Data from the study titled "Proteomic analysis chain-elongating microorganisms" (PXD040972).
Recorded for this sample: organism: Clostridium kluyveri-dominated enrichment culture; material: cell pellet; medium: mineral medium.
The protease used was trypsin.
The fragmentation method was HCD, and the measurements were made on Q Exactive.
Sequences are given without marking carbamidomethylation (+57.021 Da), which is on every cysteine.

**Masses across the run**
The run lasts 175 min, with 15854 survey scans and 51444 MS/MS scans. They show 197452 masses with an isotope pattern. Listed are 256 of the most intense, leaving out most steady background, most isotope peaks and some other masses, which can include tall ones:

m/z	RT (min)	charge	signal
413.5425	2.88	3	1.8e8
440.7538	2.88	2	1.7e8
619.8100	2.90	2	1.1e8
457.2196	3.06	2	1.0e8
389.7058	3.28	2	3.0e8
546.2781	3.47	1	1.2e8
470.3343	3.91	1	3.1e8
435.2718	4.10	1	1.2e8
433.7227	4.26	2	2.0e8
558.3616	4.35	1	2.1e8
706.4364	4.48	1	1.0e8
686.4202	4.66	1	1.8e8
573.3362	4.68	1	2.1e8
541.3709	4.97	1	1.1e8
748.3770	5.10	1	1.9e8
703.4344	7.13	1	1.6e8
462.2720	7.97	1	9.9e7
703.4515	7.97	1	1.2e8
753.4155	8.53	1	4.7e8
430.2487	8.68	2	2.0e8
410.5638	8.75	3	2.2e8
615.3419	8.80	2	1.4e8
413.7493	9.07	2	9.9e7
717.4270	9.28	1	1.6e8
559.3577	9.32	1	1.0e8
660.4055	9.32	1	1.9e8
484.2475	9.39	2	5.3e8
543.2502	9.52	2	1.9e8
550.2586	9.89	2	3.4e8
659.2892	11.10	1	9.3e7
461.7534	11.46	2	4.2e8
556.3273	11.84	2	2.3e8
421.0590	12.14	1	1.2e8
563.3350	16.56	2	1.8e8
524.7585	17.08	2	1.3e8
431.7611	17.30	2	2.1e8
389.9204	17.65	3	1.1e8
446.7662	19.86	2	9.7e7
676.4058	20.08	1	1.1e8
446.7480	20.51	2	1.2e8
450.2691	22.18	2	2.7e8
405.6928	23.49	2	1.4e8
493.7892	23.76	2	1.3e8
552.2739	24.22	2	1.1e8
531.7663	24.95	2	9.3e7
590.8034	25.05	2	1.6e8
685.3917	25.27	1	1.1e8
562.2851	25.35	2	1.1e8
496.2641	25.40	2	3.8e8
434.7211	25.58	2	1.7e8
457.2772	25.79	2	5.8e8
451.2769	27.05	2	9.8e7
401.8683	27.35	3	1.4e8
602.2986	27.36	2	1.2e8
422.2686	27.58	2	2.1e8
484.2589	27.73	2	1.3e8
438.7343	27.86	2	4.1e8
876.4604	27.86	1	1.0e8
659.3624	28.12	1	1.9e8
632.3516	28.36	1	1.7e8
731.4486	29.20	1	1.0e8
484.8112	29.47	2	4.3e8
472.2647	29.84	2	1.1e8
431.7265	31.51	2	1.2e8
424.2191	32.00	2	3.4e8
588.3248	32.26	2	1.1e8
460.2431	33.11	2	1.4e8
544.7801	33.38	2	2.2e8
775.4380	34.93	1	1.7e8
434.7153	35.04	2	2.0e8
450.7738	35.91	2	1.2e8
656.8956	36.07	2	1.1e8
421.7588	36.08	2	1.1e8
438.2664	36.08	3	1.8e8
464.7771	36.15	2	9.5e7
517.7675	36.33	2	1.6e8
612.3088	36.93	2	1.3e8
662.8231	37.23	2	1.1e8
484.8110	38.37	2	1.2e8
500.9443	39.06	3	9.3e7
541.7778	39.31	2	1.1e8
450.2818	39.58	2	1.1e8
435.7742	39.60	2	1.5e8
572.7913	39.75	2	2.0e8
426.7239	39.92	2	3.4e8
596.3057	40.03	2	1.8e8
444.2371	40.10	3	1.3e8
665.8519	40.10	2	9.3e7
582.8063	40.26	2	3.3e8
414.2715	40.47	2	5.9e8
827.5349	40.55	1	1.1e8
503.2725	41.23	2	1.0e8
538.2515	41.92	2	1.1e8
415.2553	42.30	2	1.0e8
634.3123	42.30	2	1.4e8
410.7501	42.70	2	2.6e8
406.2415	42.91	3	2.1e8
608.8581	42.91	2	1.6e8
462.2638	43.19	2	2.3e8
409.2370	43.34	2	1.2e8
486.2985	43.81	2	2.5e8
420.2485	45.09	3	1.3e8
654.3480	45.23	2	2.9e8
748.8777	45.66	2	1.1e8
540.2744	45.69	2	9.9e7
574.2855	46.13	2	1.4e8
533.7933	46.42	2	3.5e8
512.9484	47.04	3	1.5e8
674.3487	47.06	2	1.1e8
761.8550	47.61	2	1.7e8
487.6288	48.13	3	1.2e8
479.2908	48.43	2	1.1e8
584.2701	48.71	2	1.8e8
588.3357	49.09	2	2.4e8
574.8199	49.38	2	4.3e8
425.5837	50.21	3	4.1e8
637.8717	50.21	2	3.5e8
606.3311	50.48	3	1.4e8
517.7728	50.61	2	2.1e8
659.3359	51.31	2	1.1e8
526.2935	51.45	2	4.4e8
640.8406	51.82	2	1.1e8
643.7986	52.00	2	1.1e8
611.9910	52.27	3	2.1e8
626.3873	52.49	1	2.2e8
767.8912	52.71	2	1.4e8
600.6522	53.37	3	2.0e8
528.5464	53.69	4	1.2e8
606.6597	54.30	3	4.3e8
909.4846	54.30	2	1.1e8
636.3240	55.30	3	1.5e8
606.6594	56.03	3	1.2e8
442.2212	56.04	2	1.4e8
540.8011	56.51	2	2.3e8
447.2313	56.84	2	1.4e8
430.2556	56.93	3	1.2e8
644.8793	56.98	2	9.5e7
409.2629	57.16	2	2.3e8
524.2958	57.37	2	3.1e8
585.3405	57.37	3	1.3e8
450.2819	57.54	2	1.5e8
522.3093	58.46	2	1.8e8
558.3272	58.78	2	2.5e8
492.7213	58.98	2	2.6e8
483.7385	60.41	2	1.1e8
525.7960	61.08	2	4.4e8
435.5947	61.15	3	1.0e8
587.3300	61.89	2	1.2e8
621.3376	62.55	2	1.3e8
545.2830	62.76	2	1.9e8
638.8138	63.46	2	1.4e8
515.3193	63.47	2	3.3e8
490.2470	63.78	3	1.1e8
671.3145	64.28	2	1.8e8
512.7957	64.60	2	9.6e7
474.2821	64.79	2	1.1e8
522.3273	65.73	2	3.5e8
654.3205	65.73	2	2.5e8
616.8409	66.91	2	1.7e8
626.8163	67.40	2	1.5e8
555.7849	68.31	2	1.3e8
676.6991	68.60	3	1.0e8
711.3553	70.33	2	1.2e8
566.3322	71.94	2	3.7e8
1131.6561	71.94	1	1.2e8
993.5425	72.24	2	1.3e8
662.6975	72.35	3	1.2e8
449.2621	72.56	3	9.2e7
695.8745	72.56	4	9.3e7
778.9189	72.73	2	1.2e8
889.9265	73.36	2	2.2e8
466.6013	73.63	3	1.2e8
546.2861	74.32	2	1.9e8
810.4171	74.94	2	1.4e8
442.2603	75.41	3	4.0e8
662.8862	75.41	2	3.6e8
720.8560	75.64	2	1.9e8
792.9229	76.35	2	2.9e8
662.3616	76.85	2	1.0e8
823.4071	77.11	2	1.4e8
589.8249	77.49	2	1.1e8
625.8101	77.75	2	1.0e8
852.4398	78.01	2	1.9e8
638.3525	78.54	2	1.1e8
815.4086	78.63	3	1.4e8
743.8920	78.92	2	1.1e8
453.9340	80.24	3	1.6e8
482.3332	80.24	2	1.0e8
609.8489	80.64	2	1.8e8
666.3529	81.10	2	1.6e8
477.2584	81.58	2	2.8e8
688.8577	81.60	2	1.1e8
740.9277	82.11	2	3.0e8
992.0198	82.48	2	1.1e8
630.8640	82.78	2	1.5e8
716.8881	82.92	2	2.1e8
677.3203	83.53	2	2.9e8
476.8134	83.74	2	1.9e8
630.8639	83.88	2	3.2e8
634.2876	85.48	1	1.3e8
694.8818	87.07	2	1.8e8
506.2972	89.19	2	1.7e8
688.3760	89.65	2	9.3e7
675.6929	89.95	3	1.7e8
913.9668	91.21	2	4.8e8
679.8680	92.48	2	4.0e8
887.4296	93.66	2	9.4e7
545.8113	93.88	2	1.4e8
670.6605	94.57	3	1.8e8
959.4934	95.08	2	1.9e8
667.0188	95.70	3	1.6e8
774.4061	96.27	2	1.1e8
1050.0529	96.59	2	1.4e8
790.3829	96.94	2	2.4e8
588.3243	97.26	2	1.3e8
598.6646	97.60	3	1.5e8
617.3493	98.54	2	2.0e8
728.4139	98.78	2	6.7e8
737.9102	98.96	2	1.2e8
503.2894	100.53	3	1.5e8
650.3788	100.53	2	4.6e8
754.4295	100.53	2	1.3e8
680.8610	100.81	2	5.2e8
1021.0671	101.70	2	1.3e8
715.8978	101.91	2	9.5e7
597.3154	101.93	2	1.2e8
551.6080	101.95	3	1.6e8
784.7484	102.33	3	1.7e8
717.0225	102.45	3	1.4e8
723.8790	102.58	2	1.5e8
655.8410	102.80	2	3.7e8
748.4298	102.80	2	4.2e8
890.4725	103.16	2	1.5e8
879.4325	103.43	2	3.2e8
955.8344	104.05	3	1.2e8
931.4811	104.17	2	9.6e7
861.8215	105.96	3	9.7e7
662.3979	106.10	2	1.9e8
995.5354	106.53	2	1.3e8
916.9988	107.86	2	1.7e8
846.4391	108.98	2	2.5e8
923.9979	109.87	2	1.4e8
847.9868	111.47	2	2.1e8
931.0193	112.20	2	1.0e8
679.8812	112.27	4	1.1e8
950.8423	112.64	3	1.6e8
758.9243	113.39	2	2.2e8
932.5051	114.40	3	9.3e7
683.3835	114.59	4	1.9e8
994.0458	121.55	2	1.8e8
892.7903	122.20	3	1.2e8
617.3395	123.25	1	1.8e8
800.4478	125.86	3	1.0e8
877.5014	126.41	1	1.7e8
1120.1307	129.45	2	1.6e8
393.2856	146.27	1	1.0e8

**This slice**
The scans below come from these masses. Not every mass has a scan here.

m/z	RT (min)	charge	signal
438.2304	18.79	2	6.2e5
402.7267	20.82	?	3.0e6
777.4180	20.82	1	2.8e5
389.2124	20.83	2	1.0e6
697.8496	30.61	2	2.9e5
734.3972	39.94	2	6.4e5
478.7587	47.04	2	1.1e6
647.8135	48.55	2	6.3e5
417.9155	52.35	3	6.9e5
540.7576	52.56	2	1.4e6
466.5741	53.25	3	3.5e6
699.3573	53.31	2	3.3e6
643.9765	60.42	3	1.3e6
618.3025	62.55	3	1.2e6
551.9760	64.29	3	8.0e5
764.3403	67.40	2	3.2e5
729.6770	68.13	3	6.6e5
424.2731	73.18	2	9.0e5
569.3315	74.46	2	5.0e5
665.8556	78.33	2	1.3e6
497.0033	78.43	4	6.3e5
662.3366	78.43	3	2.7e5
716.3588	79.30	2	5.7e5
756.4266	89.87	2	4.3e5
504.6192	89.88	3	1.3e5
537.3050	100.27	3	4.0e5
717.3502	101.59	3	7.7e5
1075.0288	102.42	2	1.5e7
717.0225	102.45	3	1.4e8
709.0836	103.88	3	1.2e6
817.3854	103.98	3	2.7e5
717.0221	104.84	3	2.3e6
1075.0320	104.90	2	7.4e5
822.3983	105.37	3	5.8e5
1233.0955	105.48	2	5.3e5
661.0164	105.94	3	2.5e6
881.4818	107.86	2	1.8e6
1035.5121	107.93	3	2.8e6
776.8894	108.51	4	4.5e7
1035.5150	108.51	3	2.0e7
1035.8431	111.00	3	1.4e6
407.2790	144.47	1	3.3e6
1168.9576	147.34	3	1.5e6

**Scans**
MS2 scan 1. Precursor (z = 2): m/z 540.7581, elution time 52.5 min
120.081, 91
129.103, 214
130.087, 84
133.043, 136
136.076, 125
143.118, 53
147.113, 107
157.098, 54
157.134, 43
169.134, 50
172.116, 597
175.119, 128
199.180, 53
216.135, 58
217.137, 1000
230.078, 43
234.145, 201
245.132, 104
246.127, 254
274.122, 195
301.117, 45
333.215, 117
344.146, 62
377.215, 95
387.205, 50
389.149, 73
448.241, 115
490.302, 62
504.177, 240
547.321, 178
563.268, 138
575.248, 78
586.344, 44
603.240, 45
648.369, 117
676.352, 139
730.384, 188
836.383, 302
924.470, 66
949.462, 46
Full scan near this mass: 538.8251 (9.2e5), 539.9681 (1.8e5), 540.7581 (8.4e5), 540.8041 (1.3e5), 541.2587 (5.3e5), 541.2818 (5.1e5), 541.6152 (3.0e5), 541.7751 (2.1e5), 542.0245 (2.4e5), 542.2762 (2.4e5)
First choice: MICLDDVSK
Est. probability: 0.99
Also possible: none close
Peak labels: y1-H2O (129.103) | y1-NH3 (130.087) | immonium C(cam) (133.043) | y1 (147.113) | y2-H2O (216.135) | a2 (217.137) | y2 (234.145) | b2 (245.132) | internal IC-CO (246.127) | internal IC (274.122) | y3 (333.215) | internal LDD (344.146) | internal ICL (387.205) | internal CLD (389.149) | y4 (448.241) | internal CLDD (504.177) | y5 (563.268) | y6 (676.352) | y7 (836.383) | y8 (949.462)

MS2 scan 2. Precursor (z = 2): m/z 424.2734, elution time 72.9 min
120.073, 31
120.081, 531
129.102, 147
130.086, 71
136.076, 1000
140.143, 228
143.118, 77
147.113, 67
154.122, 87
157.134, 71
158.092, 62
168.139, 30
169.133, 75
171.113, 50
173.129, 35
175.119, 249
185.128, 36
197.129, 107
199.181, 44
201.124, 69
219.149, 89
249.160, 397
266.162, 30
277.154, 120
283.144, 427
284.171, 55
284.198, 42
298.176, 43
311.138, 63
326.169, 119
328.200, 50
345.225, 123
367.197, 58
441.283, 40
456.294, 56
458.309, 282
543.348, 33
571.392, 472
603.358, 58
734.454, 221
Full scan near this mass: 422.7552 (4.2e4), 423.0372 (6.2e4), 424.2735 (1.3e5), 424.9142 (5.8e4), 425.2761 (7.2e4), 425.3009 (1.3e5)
First choice: IYIIGLR
Est. probability: 0.90
Also possible: none close
Peak labels: immonium Y (136.076) | internal IG-CO (143.118) | y1-NH3 (158.092) | internal IG (171.113) | y1 (175.119) | a2 (249.160) | b2 (277.154) | internal IIG (284.198) | y3-NH3 (328.200) | y3 (345.225) | y4-NH3 (441.283) | y4 (458.309) | y5 (571.392) | y6 (734.454)

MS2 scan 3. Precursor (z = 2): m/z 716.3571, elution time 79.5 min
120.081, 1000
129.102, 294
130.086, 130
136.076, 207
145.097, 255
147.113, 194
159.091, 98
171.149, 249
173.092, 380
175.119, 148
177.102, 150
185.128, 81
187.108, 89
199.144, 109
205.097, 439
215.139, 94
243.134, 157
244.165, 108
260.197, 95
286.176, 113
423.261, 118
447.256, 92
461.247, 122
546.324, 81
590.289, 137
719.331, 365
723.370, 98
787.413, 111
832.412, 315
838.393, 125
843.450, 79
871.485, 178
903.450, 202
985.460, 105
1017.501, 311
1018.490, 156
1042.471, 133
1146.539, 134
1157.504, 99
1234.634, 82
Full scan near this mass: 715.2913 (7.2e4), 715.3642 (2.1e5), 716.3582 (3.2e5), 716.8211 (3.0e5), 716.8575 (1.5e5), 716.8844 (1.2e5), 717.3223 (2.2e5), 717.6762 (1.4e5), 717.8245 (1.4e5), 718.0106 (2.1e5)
First choice: TALENAIEEASQR
Est. probability: 0.99
Also possible: none close
Peak labels: a2 (145.097) | b2 (173.092) | y1 (175.119) | b3 (286.176) | y4 (461.247) | y5 (590.289) | y6 (719.331) | y7 (832.412) | y8 (903.450) | y9 (1017.501) | y10 (1146.539)
Probable second peptide in the scan: VVFDTPIDVNSVK (2+), giving y1 (147.113) | b2 (199.144) | y4 (447.256) | y5 (546.324) | y8 (871.485) | y11 (1234.634)

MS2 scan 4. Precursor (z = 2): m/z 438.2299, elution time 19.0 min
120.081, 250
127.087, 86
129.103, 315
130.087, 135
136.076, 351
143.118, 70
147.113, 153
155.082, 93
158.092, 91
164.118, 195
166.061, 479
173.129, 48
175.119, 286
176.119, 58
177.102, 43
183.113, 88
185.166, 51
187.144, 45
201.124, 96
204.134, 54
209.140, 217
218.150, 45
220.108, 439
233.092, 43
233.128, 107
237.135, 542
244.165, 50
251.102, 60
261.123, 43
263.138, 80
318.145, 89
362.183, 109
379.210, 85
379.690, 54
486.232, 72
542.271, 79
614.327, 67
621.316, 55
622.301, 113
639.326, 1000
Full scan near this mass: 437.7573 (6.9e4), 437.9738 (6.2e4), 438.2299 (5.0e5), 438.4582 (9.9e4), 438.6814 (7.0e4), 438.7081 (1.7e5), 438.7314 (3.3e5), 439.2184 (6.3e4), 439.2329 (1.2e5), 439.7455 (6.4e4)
First choice: VHPYGFR
Est. probability: 0.95
Also possible: none close
Peak labels: immonium F (120.081) | immonium Y (136.076) | y1-NH3 (158.092) | y1 (175.119) | a2 (209.140) | internal PY-CO (233.128) | b2 (237.135) | internal PY (261.123) | internal PYG (318.145) | y3-NH3 (362.183) | y3 (379.210) | y4 (542.271) | y5-NH3 (622.301) | y5 (639.326)

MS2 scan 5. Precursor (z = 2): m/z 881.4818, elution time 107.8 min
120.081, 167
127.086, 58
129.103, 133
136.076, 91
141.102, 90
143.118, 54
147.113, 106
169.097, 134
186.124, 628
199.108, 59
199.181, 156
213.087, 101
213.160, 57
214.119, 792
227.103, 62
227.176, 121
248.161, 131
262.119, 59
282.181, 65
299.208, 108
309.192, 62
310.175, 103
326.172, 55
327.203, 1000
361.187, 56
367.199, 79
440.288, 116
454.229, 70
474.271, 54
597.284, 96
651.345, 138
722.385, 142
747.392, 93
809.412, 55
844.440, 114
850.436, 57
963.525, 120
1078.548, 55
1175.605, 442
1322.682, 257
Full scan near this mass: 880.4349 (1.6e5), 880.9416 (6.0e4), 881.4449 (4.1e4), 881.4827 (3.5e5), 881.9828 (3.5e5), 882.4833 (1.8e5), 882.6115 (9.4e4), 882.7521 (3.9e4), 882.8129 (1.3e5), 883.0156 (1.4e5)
First choice: NVLIFPDIQAGNIGYK
Est. probability: 0.99
Also possible: none close
Peak labels: immonium F (120.081) | y1-H2O (129.103) | immonium Y (136.076) | y1 (147.113) | a2 (186.124) | internal LI-CO (199.181) | internal PD (213.087) | internal VL (213.160) | b2 (214.119) | internal LI (227.176) | a3 (299.208) | b3-H2O (309.192) | y2 (310.175) | internal PDI (326.172) | b3 (327.203) | y3 (367.199) | b4 (440.288) | internal PDIQ (454.229) | y6 (651.345) | y7 (722.385) | y8 (850.436) | y9 (963.525) | y10 (1078.548) | y11 (1175.605) | y12 (1322.682)

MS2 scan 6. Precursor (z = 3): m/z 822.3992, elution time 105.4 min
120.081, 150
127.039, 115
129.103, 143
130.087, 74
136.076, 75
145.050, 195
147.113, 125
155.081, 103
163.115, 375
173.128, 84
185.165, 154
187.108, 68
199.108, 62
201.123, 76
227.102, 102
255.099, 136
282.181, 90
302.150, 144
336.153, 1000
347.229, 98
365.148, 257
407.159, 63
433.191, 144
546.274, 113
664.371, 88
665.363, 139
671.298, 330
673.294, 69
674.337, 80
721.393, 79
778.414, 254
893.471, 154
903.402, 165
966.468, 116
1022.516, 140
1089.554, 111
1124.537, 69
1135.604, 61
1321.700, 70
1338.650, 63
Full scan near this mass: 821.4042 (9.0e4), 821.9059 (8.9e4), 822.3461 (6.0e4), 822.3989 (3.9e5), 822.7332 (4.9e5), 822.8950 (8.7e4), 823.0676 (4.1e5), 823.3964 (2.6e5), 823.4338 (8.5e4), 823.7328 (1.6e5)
First choice: VIPGFMIQGGDPEGTGMGGPGYSIK
Est. probability: 0.90
Also possible: none close
Peak labels: immonium F (120.081) | y1-H2O (129.103) | y1-NH3 (130.087) | immonium Y (136.076) | y1 (147.113) | a2 (185.165) | internal PGF (302.150) | y3 (347.229) | internal PGFM (433.191) | internal PGFMI (546.274) | y6 (664.371) | internal PGFMIQ (674.337) | y7 (721.393) | y8 (778.414) | y10 (966.468) | y12 (1124.537)

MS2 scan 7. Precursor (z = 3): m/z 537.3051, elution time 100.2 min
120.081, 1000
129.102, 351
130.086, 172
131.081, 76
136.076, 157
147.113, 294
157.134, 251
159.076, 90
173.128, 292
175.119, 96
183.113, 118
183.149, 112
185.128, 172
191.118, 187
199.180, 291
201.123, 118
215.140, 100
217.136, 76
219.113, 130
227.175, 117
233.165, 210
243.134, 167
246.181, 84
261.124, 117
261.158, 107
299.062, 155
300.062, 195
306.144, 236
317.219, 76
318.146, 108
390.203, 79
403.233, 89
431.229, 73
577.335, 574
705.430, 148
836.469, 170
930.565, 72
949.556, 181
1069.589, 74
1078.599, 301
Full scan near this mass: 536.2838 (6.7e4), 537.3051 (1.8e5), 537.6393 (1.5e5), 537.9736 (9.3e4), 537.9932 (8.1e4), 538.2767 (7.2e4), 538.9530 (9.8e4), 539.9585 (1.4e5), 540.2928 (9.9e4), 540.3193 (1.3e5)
First choice: ISAFIEIMKPYGIK
Est. probability: 0.99
Also possible: none close
Peak labels: immonium F (120.081) | y1-H2O (129.102) | y1-NH3 (130.086) | internal SA-CO (131.081) | immonium Y (136.076) | y1 (147.113) | internal SA (159.076) | a2 (173.128) | b2-H2O (183.113) | internal AF-CO (191.118) | b2 (201.123) | internal IE-CO (215.140) | internal AF (219.113) | internal FI-CO (233.165) | internal IE (243.134) | internal PY (261.124) | internal FI (261.158) | internal SAF (306.144) | y3 (317.219) | internal PYG (318.146) | internal FIE (390.203) | internal PYGI (431.229) | y5 (577.335) | y6 (705.430) | y7 (836.469) | y8 (949.556) | y9 (1078.599)

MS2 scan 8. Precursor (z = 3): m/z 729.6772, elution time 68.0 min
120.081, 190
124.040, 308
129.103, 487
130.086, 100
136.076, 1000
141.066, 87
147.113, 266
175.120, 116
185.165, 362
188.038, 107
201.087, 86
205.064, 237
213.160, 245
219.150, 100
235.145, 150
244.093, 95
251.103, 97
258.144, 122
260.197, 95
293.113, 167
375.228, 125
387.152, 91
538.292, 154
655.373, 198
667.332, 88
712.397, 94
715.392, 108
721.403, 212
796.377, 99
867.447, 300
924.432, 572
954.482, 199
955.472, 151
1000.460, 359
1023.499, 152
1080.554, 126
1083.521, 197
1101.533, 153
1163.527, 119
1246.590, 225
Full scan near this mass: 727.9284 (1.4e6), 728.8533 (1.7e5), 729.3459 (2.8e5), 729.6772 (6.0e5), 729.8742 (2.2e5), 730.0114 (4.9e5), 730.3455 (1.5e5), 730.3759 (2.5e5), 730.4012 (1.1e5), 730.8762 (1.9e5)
First choice: IKEAEDAGADYVGAEEYVEK as its M+1 isotope
Est. probability: 0.90
Also possible: none close
Peak labels: y1-H2O (129.103) | y1-NH3 (130.086) | immonium Y (136.076) | y1 (147.113) | internal DAG (244.093) | y2-H2O (258.144) | y3 (375.228) | internal AEDA (387.152) | y4 (538.292) | y5 (667.332) | y6 (796.377) | y8 (924.432) | b10 (1000.460) | y9 (1023.499) | b11 (1163.527)

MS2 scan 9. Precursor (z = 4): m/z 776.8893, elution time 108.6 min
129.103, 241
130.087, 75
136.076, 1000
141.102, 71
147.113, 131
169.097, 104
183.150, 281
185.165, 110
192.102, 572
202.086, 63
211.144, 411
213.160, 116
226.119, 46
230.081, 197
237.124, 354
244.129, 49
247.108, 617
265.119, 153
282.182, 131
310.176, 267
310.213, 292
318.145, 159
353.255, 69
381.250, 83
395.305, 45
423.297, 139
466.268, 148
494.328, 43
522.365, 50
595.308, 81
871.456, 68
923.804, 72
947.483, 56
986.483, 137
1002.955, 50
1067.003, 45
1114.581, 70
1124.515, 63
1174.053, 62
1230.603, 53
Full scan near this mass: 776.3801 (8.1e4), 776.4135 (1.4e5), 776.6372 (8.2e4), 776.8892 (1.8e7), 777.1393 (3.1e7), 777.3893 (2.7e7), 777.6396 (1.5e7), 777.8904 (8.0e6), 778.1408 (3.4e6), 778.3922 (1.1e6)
First choice: YTAPLVLVDKDTSDATDNAKDYIEGVYK
Est. probability: 0.99
Also possible: none close
Peak labels: y1-H2O (129.103) | y1-NH3 (130.087) | immonium Y (136.076) | internal AP-CO (141.102) | y1 (147.113) | internal AP (169.097) | internal PL-CO (183.150) | internal LV-CO (185.165) | internal PL (211.144) | internal LV (213.160) | a2 (237.124) | internal DK (244.129) | b2-H2O (247.108) | b2 (265.119) | internal APL (282.182) | y2 (310.176) | internal PLV (310.213) | b3-H2O (318.145) | internal APLV (381.250) | internal PLVL (423.297) | y4 (466.268) | internal PLVLV (522.365) | y5 (595.308) | y7 (871.456) | y25+++ (923.804) | y26+++ (947.483) | y8 (986.483) | y18++ (1002.955) | y19++ (1067.003) | y9 (1114.581) | y20++ (1124.515) | y21++ (1174.053) | y22++ (1230.603)

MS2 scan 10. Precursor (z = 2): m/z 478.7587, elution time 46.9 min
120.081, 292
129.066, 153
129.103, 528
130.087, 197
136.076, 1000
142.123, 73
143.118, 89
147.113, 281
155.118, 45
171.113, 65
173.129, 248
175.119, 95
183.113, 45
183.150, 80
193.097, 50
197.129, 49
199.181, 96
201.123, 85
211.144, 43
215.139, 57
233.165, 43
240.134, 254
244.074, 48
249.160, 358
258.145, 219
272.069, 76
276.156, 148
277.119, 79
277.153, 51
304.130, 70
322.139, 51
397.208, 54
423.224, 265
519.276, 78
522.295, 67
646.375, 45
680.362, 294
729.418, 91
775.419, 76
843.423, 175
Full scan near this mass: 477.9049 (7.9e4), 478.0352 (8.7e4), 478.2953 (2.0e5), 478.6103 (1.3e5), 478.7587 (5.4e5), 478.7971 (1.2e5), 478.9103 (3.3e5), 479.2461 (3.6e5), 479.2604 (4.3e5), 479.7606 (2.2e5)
First choice: IYGTVFEK
Est. probability: 0.95
Also possible: none close
Peak labels: immonium F (120.081) | y1-H2O (129.103) | y1-NH3 (130.087) | immonium Y (136.076) | y1 (147.113) | internal TV-CO (173.129) | internal TV-H2O (183.113) | internal TV (201.123) | a2 (249.160) | y2-H2O (258.145) | y2 (276.156) | internal FE (277.119) | b2 (277.153) | internal YGT-H2O (304.130) | internal YGT (322.139) | y3 (423.224) | y4 (522.295) | y6 (680.362) | y7 (843.423)

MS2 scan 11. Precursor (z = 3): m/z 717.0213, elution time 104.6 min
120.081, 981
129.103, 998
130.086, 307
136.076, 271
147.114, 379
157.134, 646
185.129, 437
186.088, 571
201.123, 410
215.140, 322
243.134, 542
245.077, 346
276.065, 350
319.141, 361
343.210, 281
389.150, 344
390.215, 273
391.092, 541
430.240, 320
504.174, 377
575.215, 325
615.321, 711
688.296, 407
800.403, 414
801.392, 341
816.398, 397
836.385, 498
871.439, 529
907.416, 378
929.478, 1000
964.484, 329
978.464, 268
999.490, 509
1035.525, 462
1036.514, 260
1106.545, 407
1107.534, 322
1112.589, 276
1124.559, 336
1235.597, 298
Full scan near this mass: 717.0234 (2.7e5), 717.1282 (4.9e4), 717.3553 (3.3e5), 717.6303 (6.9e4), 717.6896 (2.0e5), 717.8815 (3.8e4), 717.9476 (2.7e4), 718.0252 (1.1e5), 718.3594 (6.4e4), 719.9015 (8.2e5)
First choice: LADCDLIIEAASEDMNIKK
Est. probability: 0.99
Also possible: none close
Peak labels: y1-H2O (129.103) | y1-NH3 (130.086) | y1 (147.114) | a2 (157.134) | b2 (185.129) | internal CDL (389.150) | internal DCD (391.092) | internal DCDL (504.174) | b5 (575.215) | b6 (688.296) | b7 (801.392) | y8 (964.484) | y9 (1035.525) | y10 (1106.545) | y11 (1235.597)

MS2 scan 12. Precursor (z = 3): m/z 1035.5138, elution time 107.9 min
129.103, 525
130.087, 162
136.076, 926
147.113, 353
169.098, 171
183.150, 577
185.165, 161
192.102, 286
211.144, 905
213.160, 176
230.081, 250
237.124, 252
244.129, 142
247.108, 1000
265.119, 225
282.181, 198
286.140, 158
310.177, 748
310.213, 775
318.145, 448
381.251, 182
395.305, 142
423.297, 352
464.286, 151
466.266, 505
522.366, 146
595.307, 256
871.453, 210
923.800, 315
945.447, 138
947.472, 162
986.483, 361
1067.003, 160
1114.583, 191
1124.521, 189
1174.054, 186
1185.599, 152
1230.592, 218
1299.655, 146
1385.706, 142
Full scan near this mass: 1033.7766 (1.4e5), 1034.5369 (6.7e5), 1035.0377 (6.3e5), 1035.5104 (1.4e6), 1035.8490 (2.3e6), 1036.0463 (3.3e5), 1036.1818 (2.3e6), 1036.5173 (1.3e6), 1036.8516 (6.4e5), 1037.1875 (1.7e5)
The same neutral mass as scan 9, at another charge. The peaks in common include scan 9's y7, y8, y9, y19++, y20++, y21++, y22++ and y25+++.
First choice: YTAPLVLVDKDTSDATDNAKDYIEGVYK
Est. probability: 0.99
Also possible: none close
Peak labels: y1-H2O (129.103) | y1-NH3 (130.087) | immonium Y (136.076) | y1 (147.113) | internal AP (169.098) | internal PL-CO (183.150) | internal LV-CO (185.165) | internal PL (211.144) | internal LV (213.160) | a2 (237.124) | internal DK (244.129) | b2-H2O (247.108) | b2 (265.119) | internal APL (282.181) | internal EGV (286.140) | y2 (310.177) | internal PLV (310.213) | b3-H2O (318.145) | internal APLV (381.251) | internal PLVL (423.297) | y4 (466.266) | internal PLVLV (522.366) | y5 (595.307) | y7 (871.453) | y25+++ (923.800) | y17++ (945.447) | y8 (986.483) | y19++ (1067.003) | y9 (1114.583) | y20++ (1124.521) | y21++ (1174.054) | y22++ (1230.592) | y11 (1299.655)

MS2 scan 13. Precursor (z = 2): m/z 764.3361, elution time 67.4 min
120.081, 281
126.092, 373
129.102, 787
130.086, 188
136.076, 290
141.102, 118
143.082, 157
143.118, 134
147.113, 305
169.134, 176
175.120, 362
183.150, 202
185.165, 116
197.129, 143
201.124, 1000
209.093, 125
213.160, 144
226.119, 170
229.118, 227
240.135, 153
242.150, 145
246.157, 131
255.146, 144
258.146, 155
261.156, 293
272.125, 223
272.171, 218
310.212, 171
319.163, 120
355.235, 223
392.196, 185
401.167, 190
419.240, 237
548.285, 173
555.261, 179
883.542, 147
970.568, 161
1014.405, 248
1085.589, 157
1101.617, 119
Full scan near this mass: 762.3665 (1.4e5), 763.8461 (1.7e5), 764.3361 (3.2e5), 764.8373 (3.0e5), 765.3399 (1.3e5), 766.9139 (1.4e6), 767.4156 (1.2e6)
First choice: DLN[Deamidated]GLSNEEYMNK
Est. probability: 0.90
Also possible: none close
Peak labels: y1-H2O (129.102) | y1-NH3 (130.086) | immonium Y (136.076) | y1 (147.113) | a2 (201.124) | b2 (229.118) | internal GLS-H2O (240.135) | internal GLS (258.146) | y2 (261.156) | y3 (392.196) | b4 (401.167) | y4 (555.261)

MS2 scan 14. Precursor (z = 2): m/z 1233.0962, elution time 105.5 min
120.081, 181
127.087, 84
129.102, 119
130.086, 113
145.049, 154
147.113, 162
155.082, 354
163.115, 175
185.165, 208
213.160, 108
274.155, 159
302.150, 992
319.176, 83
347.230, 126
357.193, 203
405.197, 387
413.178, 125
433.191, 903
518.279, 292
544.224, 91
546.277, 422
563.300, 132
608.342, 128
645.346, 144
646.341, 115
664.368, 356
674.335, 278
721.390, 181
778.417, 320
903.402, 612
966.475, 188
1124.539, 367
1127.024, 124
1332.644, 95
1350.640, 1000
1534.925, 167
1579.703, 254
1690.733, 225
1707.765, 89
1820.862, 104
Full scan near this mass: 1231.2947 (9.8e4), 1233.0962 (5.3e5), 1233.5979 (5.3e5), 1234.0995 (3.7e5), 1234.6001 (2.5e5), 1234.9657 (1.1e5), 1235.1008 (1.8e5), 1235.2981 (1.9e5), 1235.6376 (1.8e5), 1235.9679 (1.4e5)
Same neutral mass as scan 6, in a different charge state and at about the same time. The peaks in common include scan 6's y1, y3, y6, y7, y8, y10 and y12.
First choice: VIPGFMIQGGDPEGTGMGGPGYSIK
Est. probability: 0.99
Also possible: none close
Peak labels: immonium F (120.081) | internal PG-CO (127.087) | y1-H2O (129.102) | y1-NH3 (130.086) | y1 (147.113) | internal PG (155.082) | a2 (185.165) | b2 (213.160) | internal PGF (302.150) | y3 (347.230) | internal PGFM (433.191) | internal PGFMI (546.277) | b6 (645.346) | y6 (664.368) | internal PGFMIQ (674.335) | y7 (721.390) | y8 (778.417) | y10 (966.475) | y12 (1124.539) | y23++ (1127.024) | y14-H2O (1332.644) | y14 (1350.640) | y17 (1579.703) | y18-NH3 (1690.733) | y18 (1707.765) | y19 (1820.862)

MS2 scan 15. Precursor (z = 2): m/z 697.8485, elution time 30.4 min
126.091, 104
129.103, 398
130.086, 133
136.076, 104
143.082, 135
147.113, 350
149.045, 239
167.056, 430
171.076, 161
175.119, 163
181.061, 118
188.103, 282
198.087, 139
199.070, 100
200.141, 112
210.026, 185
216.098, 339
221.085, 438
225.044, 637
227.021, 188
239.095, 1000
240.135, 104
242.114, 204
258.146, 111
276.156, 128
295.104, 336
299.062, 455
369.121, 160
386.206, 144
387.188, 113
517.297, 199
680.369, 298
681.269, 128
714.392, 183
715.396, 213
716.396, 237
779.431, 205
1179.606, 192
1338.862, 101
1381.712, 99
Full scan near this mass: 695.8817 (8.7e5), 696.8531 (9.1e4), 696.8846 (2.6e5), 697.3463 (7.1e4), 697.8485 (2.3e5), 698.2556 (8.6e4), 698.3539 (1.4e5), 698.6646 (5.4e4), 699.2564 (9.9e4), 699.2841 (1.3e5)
First choice: NTSANQVYLQEK
Est. probability: 0.98
Also possible: none close
Peak labels: y1-H2O (129.103) | y1-NH3 (130.086) | immonium Y (136.076) | y1 (147.113) | a2 (188.103) | b2-H2O (198.087) | b2-NH3 (199.070) | b2 (216.098) | y2-H2O (258.146) | y2 (276.156) | y3-H2O (386.206) | y3-NH3 (387.188) | y4 (517.297) | y5 (680.369) | y6 (779.431) | y10 (1179.606)

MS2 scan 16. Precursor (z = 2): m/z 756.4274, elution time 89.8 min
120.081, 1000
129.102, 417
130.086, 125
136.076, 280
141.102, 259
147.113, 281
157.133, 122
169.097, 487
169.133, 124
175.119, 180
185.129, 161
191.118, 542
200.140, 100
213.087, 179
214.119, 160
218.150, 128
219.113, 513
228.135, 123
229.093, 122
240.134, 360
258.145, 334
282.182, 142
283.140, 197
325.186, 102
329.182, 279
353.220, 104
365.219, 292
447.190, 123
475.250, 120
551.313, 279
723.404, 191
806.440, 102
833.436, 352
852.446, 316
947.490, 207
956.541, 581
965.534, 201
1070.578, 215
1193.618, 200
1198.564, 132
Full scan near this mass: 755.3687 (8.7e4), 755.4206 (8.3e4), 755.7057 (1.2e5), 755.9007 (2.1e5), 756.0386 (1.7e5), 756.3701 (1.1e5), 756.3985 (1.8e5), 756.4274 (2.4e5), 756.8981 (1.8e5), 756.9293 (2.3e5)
First choice: ASVALNPATLVDNVK
Est. probability: 0.90
Also possible: none close
Peak labels: y1-H2O (129.102) | y1-NH3 (130.086) | y1 (147.113) | b3-H2O (240.134) | b3 (258.145) | internal NPA (283.140) | internal LNP (325.186) | b4 (329.182) | y4 (475.250) | y9 (956.541) | y10 (1070.578)

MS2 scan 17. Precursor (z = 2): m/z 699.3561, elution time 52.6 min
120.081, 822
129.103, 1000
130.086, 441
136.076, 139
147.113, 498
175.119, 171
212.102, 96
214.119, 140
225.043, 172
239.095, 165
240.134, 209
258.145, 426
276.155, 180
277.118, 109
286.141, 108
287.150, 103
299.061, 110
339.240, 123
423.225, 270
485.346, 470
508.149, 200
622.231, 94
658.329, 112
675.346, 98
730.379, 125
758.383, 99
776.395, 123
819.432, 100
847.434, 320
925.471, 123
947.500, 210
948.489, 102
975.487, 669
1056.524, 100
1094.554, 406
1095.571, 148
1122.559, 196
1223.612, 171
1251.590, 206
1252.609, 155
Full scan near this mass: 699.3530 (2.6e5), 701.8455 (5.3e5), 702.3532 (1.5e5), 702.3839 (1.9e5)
First choice: FREELTAQFEK
Est. probability: 0.99
Also possible: none close
Peak labels: immonium F (120.081) | y1-H2O (129.103) | y1-NH3 (130.086) | y1 (147.113) | y2-H2O (258.145) | y2 (276.155) | internal FE (277.118) | b2-NH3 (287.150) | y3 (423.225) | b5 (675.346) | b6-H2O (758.383) | b6 (776.395) | y7-NH3 (819.432) | b7 (847.434) | a8 (947.500) | b8 (975.487) | b9 (1122.559) | a10 (1223.612) | b10 (1251.590)

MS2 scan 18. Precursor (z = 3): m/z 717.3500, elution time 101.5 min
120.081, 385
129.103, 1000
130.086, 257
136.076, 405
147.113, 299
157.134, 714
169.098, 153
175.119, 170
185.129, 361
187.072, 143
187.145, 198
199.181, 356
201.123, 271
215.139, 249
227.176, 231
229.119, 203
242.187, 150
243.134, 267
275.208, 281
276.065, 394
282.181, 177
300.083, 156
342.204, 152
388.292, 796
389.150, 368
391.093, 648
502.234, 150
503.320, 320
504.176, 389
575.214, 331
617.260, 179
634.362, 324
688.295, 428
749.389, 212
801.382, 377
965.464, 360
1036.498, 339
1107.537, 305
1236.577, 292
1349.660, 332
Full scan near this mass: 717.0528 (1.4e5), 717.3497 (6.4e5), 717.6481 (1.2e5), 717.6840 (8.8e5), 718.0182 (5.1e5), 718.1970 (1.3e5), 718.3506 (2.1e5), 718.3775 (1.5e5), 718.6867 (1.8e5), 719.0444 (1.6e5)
Against scan 11, the neutral mass is about 0.99 Da heavier. Recurring here: scan 11's b2, b5, b6, b7 and y1. Moved by the same mass: that scan's y8 to 965.464, y9 to 1036.498, y10 to 1107.537, y11 to 1236.577.
First choice: LADCDLIIEAASEDMN[Deamidated]IKK
Est. probability: 0.99
Also possible: none close
Peak labels: y1-H2O (129.103) | y1-NH3 (130.086) | y1 (147.113) | a2 (157.134) | b2 (185.129) | internal AD (187.072) | internal LI-CO (199.181) | internal DL-CO (201.123) | internal IE-CO (215.139) | internal LI (227.176) | internal DL (229.119) | internal IK (242.187) | internal IE (243.134) | y2 (275.208) | internal DC (276.065) | internal DLI (342.204) | y3 (388.292) | internal CDL (389.150) | internal DCD (391.093) | internal CDLI (502.234) | y4 (503.320) | internal DCDL (504.176) | b5 (575.214) | y5 (634.362) | b6 (688.295) | y6 (749.389) | b7 (801.382) | y8 (965.464) | y9 (1036.498) | y10 (1107.537) | y11 (1236.577) | y12 (1349.660)

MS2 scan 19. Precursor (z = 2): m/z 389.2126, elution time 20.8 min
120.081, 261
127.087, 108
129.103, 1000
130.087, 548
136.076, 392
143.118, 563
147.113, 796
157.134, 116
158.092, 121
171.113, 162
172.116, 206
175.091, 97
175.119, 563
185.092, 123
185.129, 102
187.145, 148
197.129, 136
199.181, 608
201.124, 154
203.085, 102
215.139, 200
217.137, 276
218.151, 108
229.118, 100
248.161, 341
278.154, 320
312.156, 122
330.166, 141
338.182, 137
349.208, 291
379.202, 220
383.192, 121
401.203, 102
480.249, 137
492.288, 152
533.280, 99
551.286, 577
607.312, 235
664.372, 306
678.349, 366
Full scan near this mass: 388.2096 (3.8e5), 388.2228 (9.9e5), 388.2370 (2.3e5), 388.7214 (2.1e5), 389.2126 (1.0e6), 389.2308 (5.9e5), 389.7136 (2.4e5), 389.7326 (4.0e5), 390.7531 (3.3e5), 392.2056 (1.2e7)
First choice: VADLTMK
Est. probability: 0.95
Also possible: none close
Peak labels: y1-H2O (129.103) | y1-NH3 (130.087) | a2 (143.118) | y1 (147.113) | b2 (171.113) | y2 (278.154) | internal DLT-H2O (312.156) | internal DLT (330.166) | y3 (379.202) | internal ADLT (401.203) | y4 (492.288) | y5 (607.312) | y6 (678.349)

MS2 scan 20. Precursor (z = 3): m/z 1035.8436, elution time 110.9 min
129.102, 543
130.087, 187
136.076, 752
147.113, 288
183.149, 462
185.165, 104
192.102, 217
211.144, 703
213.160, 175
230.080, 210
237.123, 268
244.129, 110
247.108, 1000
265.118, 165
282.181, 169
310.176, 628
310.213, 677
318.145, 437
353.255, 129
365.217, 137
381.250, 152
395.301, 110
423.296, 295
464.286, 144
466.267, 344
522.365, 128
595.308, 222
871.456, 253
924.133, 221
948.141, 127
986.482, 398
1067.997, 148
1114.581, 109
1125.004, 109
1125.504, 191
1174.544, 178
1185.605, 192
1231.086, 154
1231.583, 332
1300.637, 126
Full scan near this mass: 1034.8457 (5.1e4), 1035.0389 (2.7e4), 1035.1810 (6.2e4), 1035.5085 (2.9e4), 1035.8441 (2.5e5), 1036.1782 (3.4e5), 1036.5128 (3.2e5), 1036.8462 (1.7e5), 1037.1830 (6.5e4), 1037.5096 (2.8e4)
Relative to scan 9, this peptide measures about 0.98 Da heavier. The peaks in common include scan 9's b2, y1, y2, y4, y5, y7, y8 and y9. Shifted by that mass, divided by the ion's charge: scan 9's y20++ to 1125.004, y21++ to 1174.544, y22++ to 1231.086, y25+++ to 924.133.
First choice: YTAPLVLVDKDTSDATDN[Deamidated]AKDYIEGVYK
Est. probability: 0.90
Also possible: none close
Peak labels: y1-H2O (129.102) | y1-NH3 (130.087) | immonium Y (136.076) | y1 (147.113) | internal PL-CO (183.149) | internal LV-CO (185.165) | internal PL (211.144) | internal LV (213.160) | a2 (237.123) | internal DK (244.129) | b2-H2O (247.108) | b2 (265.118) | internal APL (282.181) | y2 (310.176) | internal PLV (310.213) | b3-H2O (318.145) | internal APLV (381.250) | internal PLVL (423.296) | y4 (466.267) | internal PLVLV (522.365) | y5 (595.308) | y7 (871.456) | y25+++ (924.133) | y8 (986.482) | y9 (1114.581) | y20++ (1125.004) | y20++ 13C (1125.504) | y21++ (1174.544) | y10 (1185.605) | y22++ (1231.086) | y22++ 13C (1231.583) | y11 (1300.637)

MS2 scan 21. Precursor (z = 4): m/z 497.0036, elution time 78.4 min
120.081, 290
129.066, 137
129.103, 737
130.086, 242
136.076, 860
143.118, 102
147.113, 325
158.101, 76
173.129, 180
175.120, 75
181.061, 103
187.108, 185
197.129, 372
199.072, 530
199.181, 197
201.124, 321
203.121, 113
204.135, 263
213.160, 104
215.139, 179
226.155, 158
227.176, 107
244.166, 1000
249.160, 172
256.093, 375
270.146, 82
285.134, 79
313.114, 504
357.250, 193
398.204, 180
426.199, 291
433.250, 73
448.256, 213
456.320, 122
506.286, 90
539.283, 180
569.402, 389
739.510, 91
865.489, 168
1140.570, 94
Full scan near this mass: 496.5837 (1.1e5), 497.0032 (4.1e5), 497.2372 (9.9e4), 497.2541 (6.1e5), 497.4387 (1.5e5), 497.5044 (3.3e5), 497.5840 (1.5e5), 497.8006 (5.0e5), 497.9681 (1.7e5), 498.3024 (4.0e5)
First choice: IYGVQFHPEVEHTPFGK
Est. probability: 0.90
Also possible: none close
Peak labels: immonium F (120.081) | y1-H2O (129.103) | y1-NH3 (130.086) | immonium Y (136.076) | y1 (147.113) | y2-NH3 (187.108) | y2 (204.135) | a2 (249.160) | b4 (433.250) | y4 (448.256) | y10 (1140.570)

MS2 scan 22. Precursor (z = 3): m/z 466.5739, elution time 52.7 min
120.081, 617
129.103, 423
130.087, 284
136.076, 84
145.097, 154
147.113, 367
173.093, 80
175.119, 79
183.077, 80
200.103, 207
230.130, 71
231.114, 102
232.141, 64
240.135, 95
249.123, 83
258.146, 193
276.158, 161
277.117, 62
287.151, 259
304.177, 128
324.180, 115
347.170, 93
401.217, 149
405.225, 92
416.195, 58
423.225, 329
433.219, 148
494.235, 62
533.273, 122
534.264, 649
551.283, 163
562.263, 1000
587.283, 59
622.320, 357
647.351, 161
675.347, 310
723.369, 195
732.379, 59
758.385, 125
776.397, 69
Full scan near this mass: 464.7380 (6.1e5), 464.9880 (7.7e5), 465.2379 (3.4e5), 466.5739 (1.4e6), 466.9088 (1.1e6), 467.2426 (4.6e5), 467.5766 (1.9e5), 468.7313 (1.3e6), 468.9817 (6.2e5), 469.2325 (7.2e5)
The same neutral mass as scan 17, at another charge and at about the same time. Recurring here: scan 17's b5, b6, y1, y2 and y3.
First choice: FREELTAQFEK
Est. probability: 0.99
Also possible: none close
Peak labels: immonium F (120.081) | y1-H2O (129.103) | y1-NH3 (130.087) | internal TA-CO (145.097) | y1 (147.113) | internal TA (173.093) | internal AQ (200.103) | internal FE-CO (249.123) | y2-H2O (258.146) | y2 (276.158) | internal FE (277.117) | b2-NH3 (287.151) | b2 (304.177) | internal AQF (347.170) | a3 (405.225) | b3-NH3 (416.195) | y3 (423.225) | b3 (433.219) | y4-H2O (533.273) | a4 (534.264) | y4 (551.283) | b4 (562.263) | y5 (622.320) | a5 (647.351) | b5 (675.347) | y6 (723.369) | b6-H2O (758.385) | b6 (776.397)

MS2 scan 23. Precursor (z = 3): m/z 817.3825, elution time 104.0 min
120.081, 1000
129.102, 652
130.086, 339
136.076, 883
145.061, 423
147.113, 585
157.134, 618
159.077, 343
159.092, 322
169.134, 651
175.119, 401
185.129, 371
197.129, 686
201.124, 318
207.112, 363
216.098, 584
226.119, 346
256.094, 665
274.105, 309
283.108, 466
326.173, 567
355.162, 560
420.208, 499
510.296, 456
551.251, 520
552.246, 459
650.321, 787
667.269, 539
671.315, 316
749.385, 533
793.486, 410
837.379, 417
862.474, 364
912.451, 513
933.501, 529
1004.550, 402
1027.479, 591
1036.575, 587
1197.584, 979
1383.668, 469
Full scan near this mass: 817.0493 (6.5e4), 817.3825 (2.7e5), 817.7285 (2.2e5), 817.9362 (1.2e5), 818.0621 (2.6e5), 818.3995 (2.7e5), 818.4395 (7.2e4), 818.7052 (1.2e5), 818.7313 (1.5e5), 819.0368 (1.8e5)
First choice: SGASFQYPVEWGIDLQTEHER as its M+1 isotope
Est. probability: 0.75
Also possible: SGASFQ[Deamidated]YPVEWGIDLQTEHER, 0.15
Peak labels for the leading candidate: immonium F (120.081) | immonium Y (136.076) | b2 (145.061) | immonium W (159.092) | y1 (175.119) | b3 (216.098) | internal PVE (326.173) | y4-H2O (552.246) | y5 (671.315) | y7 (912.451) | y8 (1027.479) | y10 (1197.584) | y11 (1383.668)

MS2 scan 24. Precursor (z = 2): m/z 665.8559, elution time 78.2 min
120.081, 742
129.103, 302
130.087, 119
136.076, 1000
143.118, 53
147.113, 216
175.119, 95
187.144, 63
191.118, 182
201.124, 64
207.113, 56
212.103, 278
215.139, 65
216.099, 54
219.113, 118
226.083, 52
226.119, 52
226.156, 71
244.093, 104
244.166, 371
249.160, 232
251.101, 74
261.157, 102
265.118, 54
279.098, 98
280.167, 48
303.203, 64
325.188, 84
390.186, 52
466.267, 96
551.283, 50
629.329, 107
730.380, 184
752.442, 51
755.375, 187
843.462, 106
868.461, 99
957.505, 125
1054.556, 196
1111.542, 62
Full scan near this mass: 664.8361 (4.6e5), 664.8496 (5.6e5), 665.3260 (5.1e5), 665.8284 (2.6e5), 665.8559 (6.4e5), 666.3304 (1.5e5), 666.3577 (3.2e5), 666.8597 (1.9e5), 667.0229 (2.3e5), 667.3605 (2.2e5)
First choice: IYPNITYYGVK
Est. probability: 0.99
Also possible: none close
Peak labels: y1-H2O (129.103) | y1-NH3 (130.087) | immonium Y (136.076) | y1 (147.113) | a2 (249.160) | y3 (303.203) | internal PNI (325.188) | y4 (466.267) | y5 (629.329) | y6 (730.380) | y7 (843.462) | y8 (957.505) | y9 (1054.556)

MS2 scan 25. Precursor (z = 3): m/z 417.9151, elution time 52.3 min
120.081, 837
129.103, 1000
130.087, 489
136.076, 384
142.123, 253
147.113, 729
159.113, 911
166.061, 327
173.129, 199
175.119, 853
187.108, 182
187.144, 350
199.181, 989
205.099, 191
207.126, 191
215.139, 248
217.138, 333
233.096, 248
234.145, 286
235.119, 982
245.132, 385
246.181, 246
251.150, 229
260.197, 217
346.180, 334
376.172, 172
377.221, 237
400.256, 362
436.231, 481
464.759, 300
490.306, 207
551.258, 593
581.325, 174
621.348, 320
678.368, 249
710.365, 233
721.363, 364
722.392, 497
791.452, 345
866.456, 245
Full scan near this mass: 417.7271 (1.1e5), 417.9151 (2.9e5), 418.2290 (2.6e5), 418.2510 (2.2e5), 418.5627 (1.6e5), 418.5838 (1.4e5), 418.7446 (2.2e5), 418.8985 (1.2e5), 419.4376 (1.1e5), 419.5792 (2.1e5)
First choice: LIPHLTETLSK
Est. probability: 0.99
Also possible: none close
Peak labels: y1-H2O (129.103) | y1-NH3 (130.087) | y1 (147.113) | a2 (199.181) | y2 (234.145) | y8++ (464.759) | y6 (678.368) | y7 (791.452)

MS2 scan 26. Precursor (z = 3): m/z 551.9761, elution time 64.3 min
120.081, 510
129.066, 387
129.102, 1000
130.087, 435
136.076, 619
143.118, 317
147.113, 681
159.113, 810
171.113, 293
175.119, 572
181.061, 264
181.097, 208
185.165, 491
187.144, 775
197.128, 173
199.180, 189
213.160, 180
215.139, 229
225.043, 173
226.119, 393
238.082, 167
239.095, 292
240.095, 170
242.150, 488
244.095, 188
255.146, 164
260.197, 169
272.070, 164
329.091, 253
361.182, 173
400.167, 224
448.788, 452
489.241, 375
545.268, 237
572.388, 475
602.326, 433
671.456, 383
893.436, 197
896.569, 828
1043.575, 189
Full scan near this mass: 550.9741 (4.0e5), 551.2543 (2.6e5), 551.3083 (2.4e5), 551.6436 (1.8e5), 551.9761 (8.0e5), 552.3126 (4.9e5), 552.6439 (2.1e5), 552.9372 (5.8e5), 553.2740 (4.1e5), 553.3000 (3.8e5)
First choice: ECGVGLAAPQVGVLKR
Est. probability: 0.90
Also possible: none close
Peak labels: y1 (175.119) | internal GLA (242.150) | b2-H2O (272.070) | b3-H2O (329.091) | y8++ (448.788) | y5 (572.388) | y6 (671.456) | y8 (896.569)

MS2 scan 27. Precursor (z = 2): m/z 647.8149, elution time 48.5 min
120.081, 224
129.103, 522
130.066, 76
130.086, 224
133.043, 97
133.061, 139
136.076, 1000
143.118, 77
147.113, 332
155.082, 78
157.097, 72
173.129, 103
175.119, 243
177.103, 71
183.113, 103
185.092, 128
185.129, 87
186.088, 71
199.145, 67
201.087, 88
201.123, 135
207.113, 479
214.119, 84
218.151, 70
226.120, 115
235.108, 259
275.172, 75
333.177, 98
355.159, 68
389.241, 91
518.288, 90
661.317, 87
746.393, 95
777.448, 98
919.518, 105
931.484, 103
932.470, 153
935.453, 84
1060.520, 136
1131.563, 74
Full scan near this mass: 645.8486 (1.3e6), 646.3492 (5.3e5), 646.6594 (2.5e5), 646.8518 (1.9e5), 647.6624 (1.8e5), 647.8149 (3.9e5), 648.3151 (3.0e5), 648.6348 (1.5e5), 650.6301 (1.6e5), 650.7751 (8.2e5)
First choice: YAEANVEELEK
Est. probability: 0.99
Also possible: none close
Peak labels: y1-H2O (129.103) | y1-NH3 (130.086) | immonium Y (136.076) | y1 (147.113) | internal AN (186.088) | internal AE (201.087) | a2 (207.113) | internal NV (214.119) | b2 (235.108) | y3 (389.241) | y4 (518.288) | y6 (746.393) | y8 (931.484) | y9 (1060.520) | y10 (1131.563)

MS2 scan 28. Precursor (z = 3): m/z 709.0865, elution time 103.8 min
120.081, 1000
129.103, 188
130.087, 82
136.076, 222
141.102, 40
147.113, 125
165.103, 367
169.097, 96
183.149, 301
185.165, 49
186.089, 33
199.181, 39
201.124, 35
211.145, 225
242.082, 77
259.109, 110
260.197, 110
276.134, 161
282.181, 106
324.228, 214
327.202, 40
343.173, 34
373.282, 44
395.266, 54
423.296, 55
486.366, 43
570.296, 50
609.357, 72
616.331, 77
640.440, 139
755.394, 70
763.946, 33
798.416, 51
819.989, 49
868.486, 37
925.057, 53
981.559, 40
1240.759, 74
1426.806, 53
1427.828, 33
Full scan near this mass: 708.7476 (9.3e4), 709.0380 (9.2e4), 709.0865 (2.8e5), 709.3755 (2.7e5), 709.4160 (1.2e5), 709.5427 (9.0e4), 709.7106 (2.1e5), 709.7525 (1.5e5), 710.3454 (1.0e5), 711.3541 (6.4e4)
First choice: FQPILVGEPTKEEAVLILK as its M+1 isotope
Est. probability: 0.99
Also possible: none close
Peak labels: immonium F (120.081) | y1-H2O (129.103) | y1-NH3 (130.087) | y1 (147.113) | internal PI-CO (183.149) | internal PI (211.145) | b2-NH3 (259.109) | y2 (260.197) | b2 (276.134) | internal PIL (324.228) | internal PTK (327.202) | y3 (373.282) | internal PILV (423.296) | y4 (486.366) | internal PILVGE (609.357) | y15++ (819.989) | y17++ (925.057) | y11 (1240.759) | y13 (1426.806)

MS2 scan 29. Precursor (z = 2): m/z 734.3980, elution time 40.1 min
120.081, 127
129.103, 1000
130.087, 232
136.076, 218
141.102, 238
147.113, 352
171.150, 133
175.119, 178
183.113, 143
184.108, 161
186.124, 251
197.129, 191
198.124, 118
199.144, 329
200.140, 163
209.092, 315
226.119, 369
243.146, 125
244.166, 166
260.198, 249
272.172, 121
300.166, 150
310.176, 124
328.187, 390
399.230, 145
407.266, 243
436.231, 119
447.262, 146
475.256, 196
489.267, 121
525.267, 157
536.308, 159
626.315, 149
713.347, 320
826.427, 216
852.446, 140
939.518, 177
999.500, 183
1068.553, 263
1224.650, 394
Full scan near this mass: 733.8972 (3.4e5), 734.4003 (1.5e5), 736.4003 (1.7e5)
First choice: NKGVELISTGGTYK as its M+1 isotope
Est. probability: 0.99
Also possible: none close
Peak labels: y1-H2O (129.103) | y1-NH3 (130.087) | immonium Y (136.076) | y1 (147.113) | b2-NH3 (226.119) | b2 (243.146) | a3 (272.172) | b3 (300.166) | y2 (310.176) | y5 (525.267) | y6 (626.315) | y7 (713.347) | y8 (826.427) | y9 (939.518) | y10 (1068.553) | y12 (1224.650)

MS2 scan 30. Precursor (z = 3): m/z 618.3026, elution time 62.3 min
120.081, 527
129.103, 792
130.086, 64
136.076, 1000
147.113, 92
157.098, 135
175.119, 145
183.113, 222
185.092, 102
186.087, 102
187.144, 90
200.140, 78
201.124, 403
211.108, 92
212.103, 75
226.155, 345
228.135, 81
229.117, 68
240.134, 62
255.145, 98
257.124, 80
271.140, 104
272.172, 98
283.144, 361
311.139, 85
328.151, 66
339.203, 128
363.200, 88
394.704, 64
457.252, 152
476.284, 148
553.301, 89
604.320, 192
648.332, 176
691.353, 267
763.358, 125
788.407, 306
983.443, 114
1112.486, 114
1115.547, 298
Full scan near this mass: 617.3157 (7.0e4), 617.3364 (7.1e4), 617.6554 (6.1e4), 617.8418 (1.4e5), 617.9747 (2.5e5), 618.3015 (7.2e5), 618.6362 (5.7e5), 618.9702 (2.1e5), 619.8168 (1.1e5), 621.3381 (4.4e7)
First choice: YFDSPKPTEPSFANPR
Est. probability: 0.99
Also possible: none close
Peak labels: immonium F (120.081) | immonium Y (136.076) | internal SP-CO (157.098) | y1 (175.119) | internal SP (185.092) | internal AN (186.087) | internal NP (212.103) | internal PK (226.155) | y2-NH3 (255.145) | y2 (272.172) | a2 (283.144) | b2 (311.139) | internal PTE (328.151) | y7++ (394.704) | y4 (457.252) | internal PKPTE (553.301) | y5 (604.320) | y6 (691.353) | y7 (788.407) | y10 (1115.547)

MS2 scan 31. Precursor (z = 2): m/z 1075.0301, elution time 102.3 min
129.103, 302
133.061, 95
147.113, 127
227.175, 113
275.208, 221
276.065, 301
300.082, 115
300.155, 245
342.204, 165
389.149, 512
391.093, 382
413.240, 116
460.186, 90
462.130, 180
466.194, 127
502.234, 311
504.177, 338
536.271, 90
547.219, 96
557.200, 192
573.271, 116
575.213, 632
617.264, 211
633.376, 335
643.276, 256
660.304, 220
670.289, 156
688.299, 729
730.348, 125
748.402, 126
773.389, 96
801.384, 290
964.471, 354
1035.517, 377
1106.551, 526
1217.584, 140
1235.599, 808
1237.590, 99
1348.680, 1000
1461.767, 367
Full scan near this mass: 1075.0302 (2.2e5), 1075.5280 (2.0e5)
The same neutral mass as scan 11, at another charge, but 2 min earlier. Recurring here: that scan's b5, b6, b7, y1, y8, y9, y10 and y11.
First choice: LADCDLIIEAASEDMNIKK
Est. probability: 0.99
Also possible: none close
Peak labels: y1-H2O (129.103) | y1 (147.113) | internal LI (227.175) | y2 (275.208) | internal DC (276.065) | b3 (300.155) | internal DLI (342.204) | internal CDL (389.149) | internal DCD (391.093) | b4 (460.186) | internal ADCD (462.130) | internal CDLI (502.234) | internal DCDL (504.177) | a5 (547.219) | b5-H2O (557.200) | b5 (575.213) | y5 (633.376) | a6 (660.304) | b6-H2O (670.289) | b6 (688.299) | y6 (748.402) | a7 (773.389) | b7 (801.384) | y8 (964.471) | y9 (1035.517) | y10 (1106.551) | y11-H2O (1217.584) | y11 (1235.599) | y12 (1348.680) | y13 (1461.767)

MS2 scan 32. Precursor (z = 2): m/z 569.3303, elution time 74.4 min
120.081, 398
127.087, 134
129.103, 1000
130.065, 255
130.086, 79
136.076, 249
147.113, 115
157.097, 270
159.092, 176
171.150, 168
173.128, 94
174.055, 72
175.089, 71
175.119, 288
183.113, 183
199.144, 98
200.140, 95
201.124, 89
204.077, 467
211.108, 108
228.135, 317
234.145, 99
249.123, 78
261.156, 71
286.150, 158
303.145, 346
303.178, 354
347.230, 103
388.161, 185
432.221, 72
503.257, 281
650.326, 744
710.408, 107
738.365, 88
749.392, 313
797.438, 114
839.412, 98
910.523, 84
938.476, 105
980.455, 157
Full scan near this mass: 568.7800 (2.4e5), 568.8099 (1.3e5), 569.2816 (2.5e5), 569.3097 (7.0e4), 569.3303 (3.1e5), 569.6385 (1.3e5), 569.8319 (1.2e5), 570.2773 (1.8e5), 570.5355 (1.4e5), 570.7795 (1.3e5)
First choice: LNLSYTVLSK
Est. probability: 0.99
Also possible: none close
Peak labels: y1-H2O (129.103) | y1-NH3 (130.086) | immonium Y (136.076) | y1 (147.113) | a2 (200.140) | b2-NH3 (211.108) | b2 (228.135) | y2 (234.145) | y3 (347.230) | y6 (710.408) | y7 (797.438) | y8 (910.523)

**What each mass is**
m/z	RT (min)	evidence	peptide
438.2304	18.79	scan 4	VHPYGFR
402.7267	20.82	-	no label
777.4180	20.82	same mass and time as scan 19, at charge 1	VADLTMK
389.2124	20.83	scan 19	VADLTMK
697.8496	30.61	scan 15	NTSANQVYLQEK
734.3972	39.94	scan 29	NKGVELISTGGTYK as its M+1 isotope
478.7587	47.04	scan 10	IYGTVFEK
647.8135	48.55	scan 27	YAEANVEELEK
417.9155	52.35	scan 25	LIPHLTETLSK
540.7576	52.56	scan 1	MICLDDVSK
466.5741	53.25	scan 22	FREELTAQFEK
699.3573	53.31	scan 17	FREELTAQFEK
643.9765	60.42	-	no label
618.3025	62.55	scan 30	YFDSPKPTEPSFANPR
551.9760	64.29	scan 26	ECGVGLAAPQVGVLKR
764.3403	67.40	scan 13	DLN[Deamidated]GLSNEEYMNK
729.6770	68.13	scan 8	IKEAEDAGADYVGAEEYVEK as its M+1 isotope
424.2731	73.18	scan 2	IYIIGLR
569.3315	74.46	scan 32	LNLSYTVLSK
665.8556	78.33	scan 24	IYPNITYYGVK
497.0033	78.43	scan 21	IYGVQFHPEVEHTPFGK
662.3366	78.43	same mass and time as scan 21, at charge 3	IYGVQFHPEVEHTPFGK
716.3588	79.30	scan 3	TALENAIEEASQR
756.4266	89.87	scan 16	ASVALNPATLVDNVK
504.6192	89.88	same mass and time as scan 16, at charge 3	ASVALNPATLVDNVK
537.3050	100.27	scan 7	ISAFIEIMKPYGIK
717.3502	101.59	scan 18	LADCDLIIEAASEDMN[Deamidated]IKK
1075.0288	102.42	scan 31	LADCDLIIEAASEDMNIKK
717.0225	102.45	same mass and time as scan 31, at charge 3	LADCDLIIEAASEDMNIKK
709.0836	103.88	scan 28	FQPILVGEPTKEEAVLILK as its M+1 isotope
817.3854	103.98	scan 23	SGASFQYPVEWGIDLQTEHER as its M+1 isotope (uncertain)
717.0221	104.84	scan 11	LADCDLIIEAASEDMNIKK
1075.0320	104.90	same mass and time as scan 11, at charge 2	LADCDLIIEAASEDMNIKK
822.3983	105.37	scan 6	VIPGFMIQGGDPEGTGMGGPGYSIK
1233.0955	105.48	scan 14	VIPGFMIQGGDPEGTGMGGPGYSIK
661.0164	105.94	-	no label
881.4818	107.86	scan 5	NVLIFPDIQAGNIGYK
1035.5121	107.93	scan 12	YTAPLVLVDKDTSDATDNAKDYIEGVYK
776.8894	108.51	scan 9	YTAPLVLVDKDTSDATDNAKDYIEGVYK
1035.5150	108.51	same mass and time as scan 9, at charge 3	YTAPLVLVDKDTSDATDNAKDYIEGVYK
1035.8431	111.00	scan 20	YTAPLVLVDKDTSDATDN[Deamidated]AKDYIEGVYK
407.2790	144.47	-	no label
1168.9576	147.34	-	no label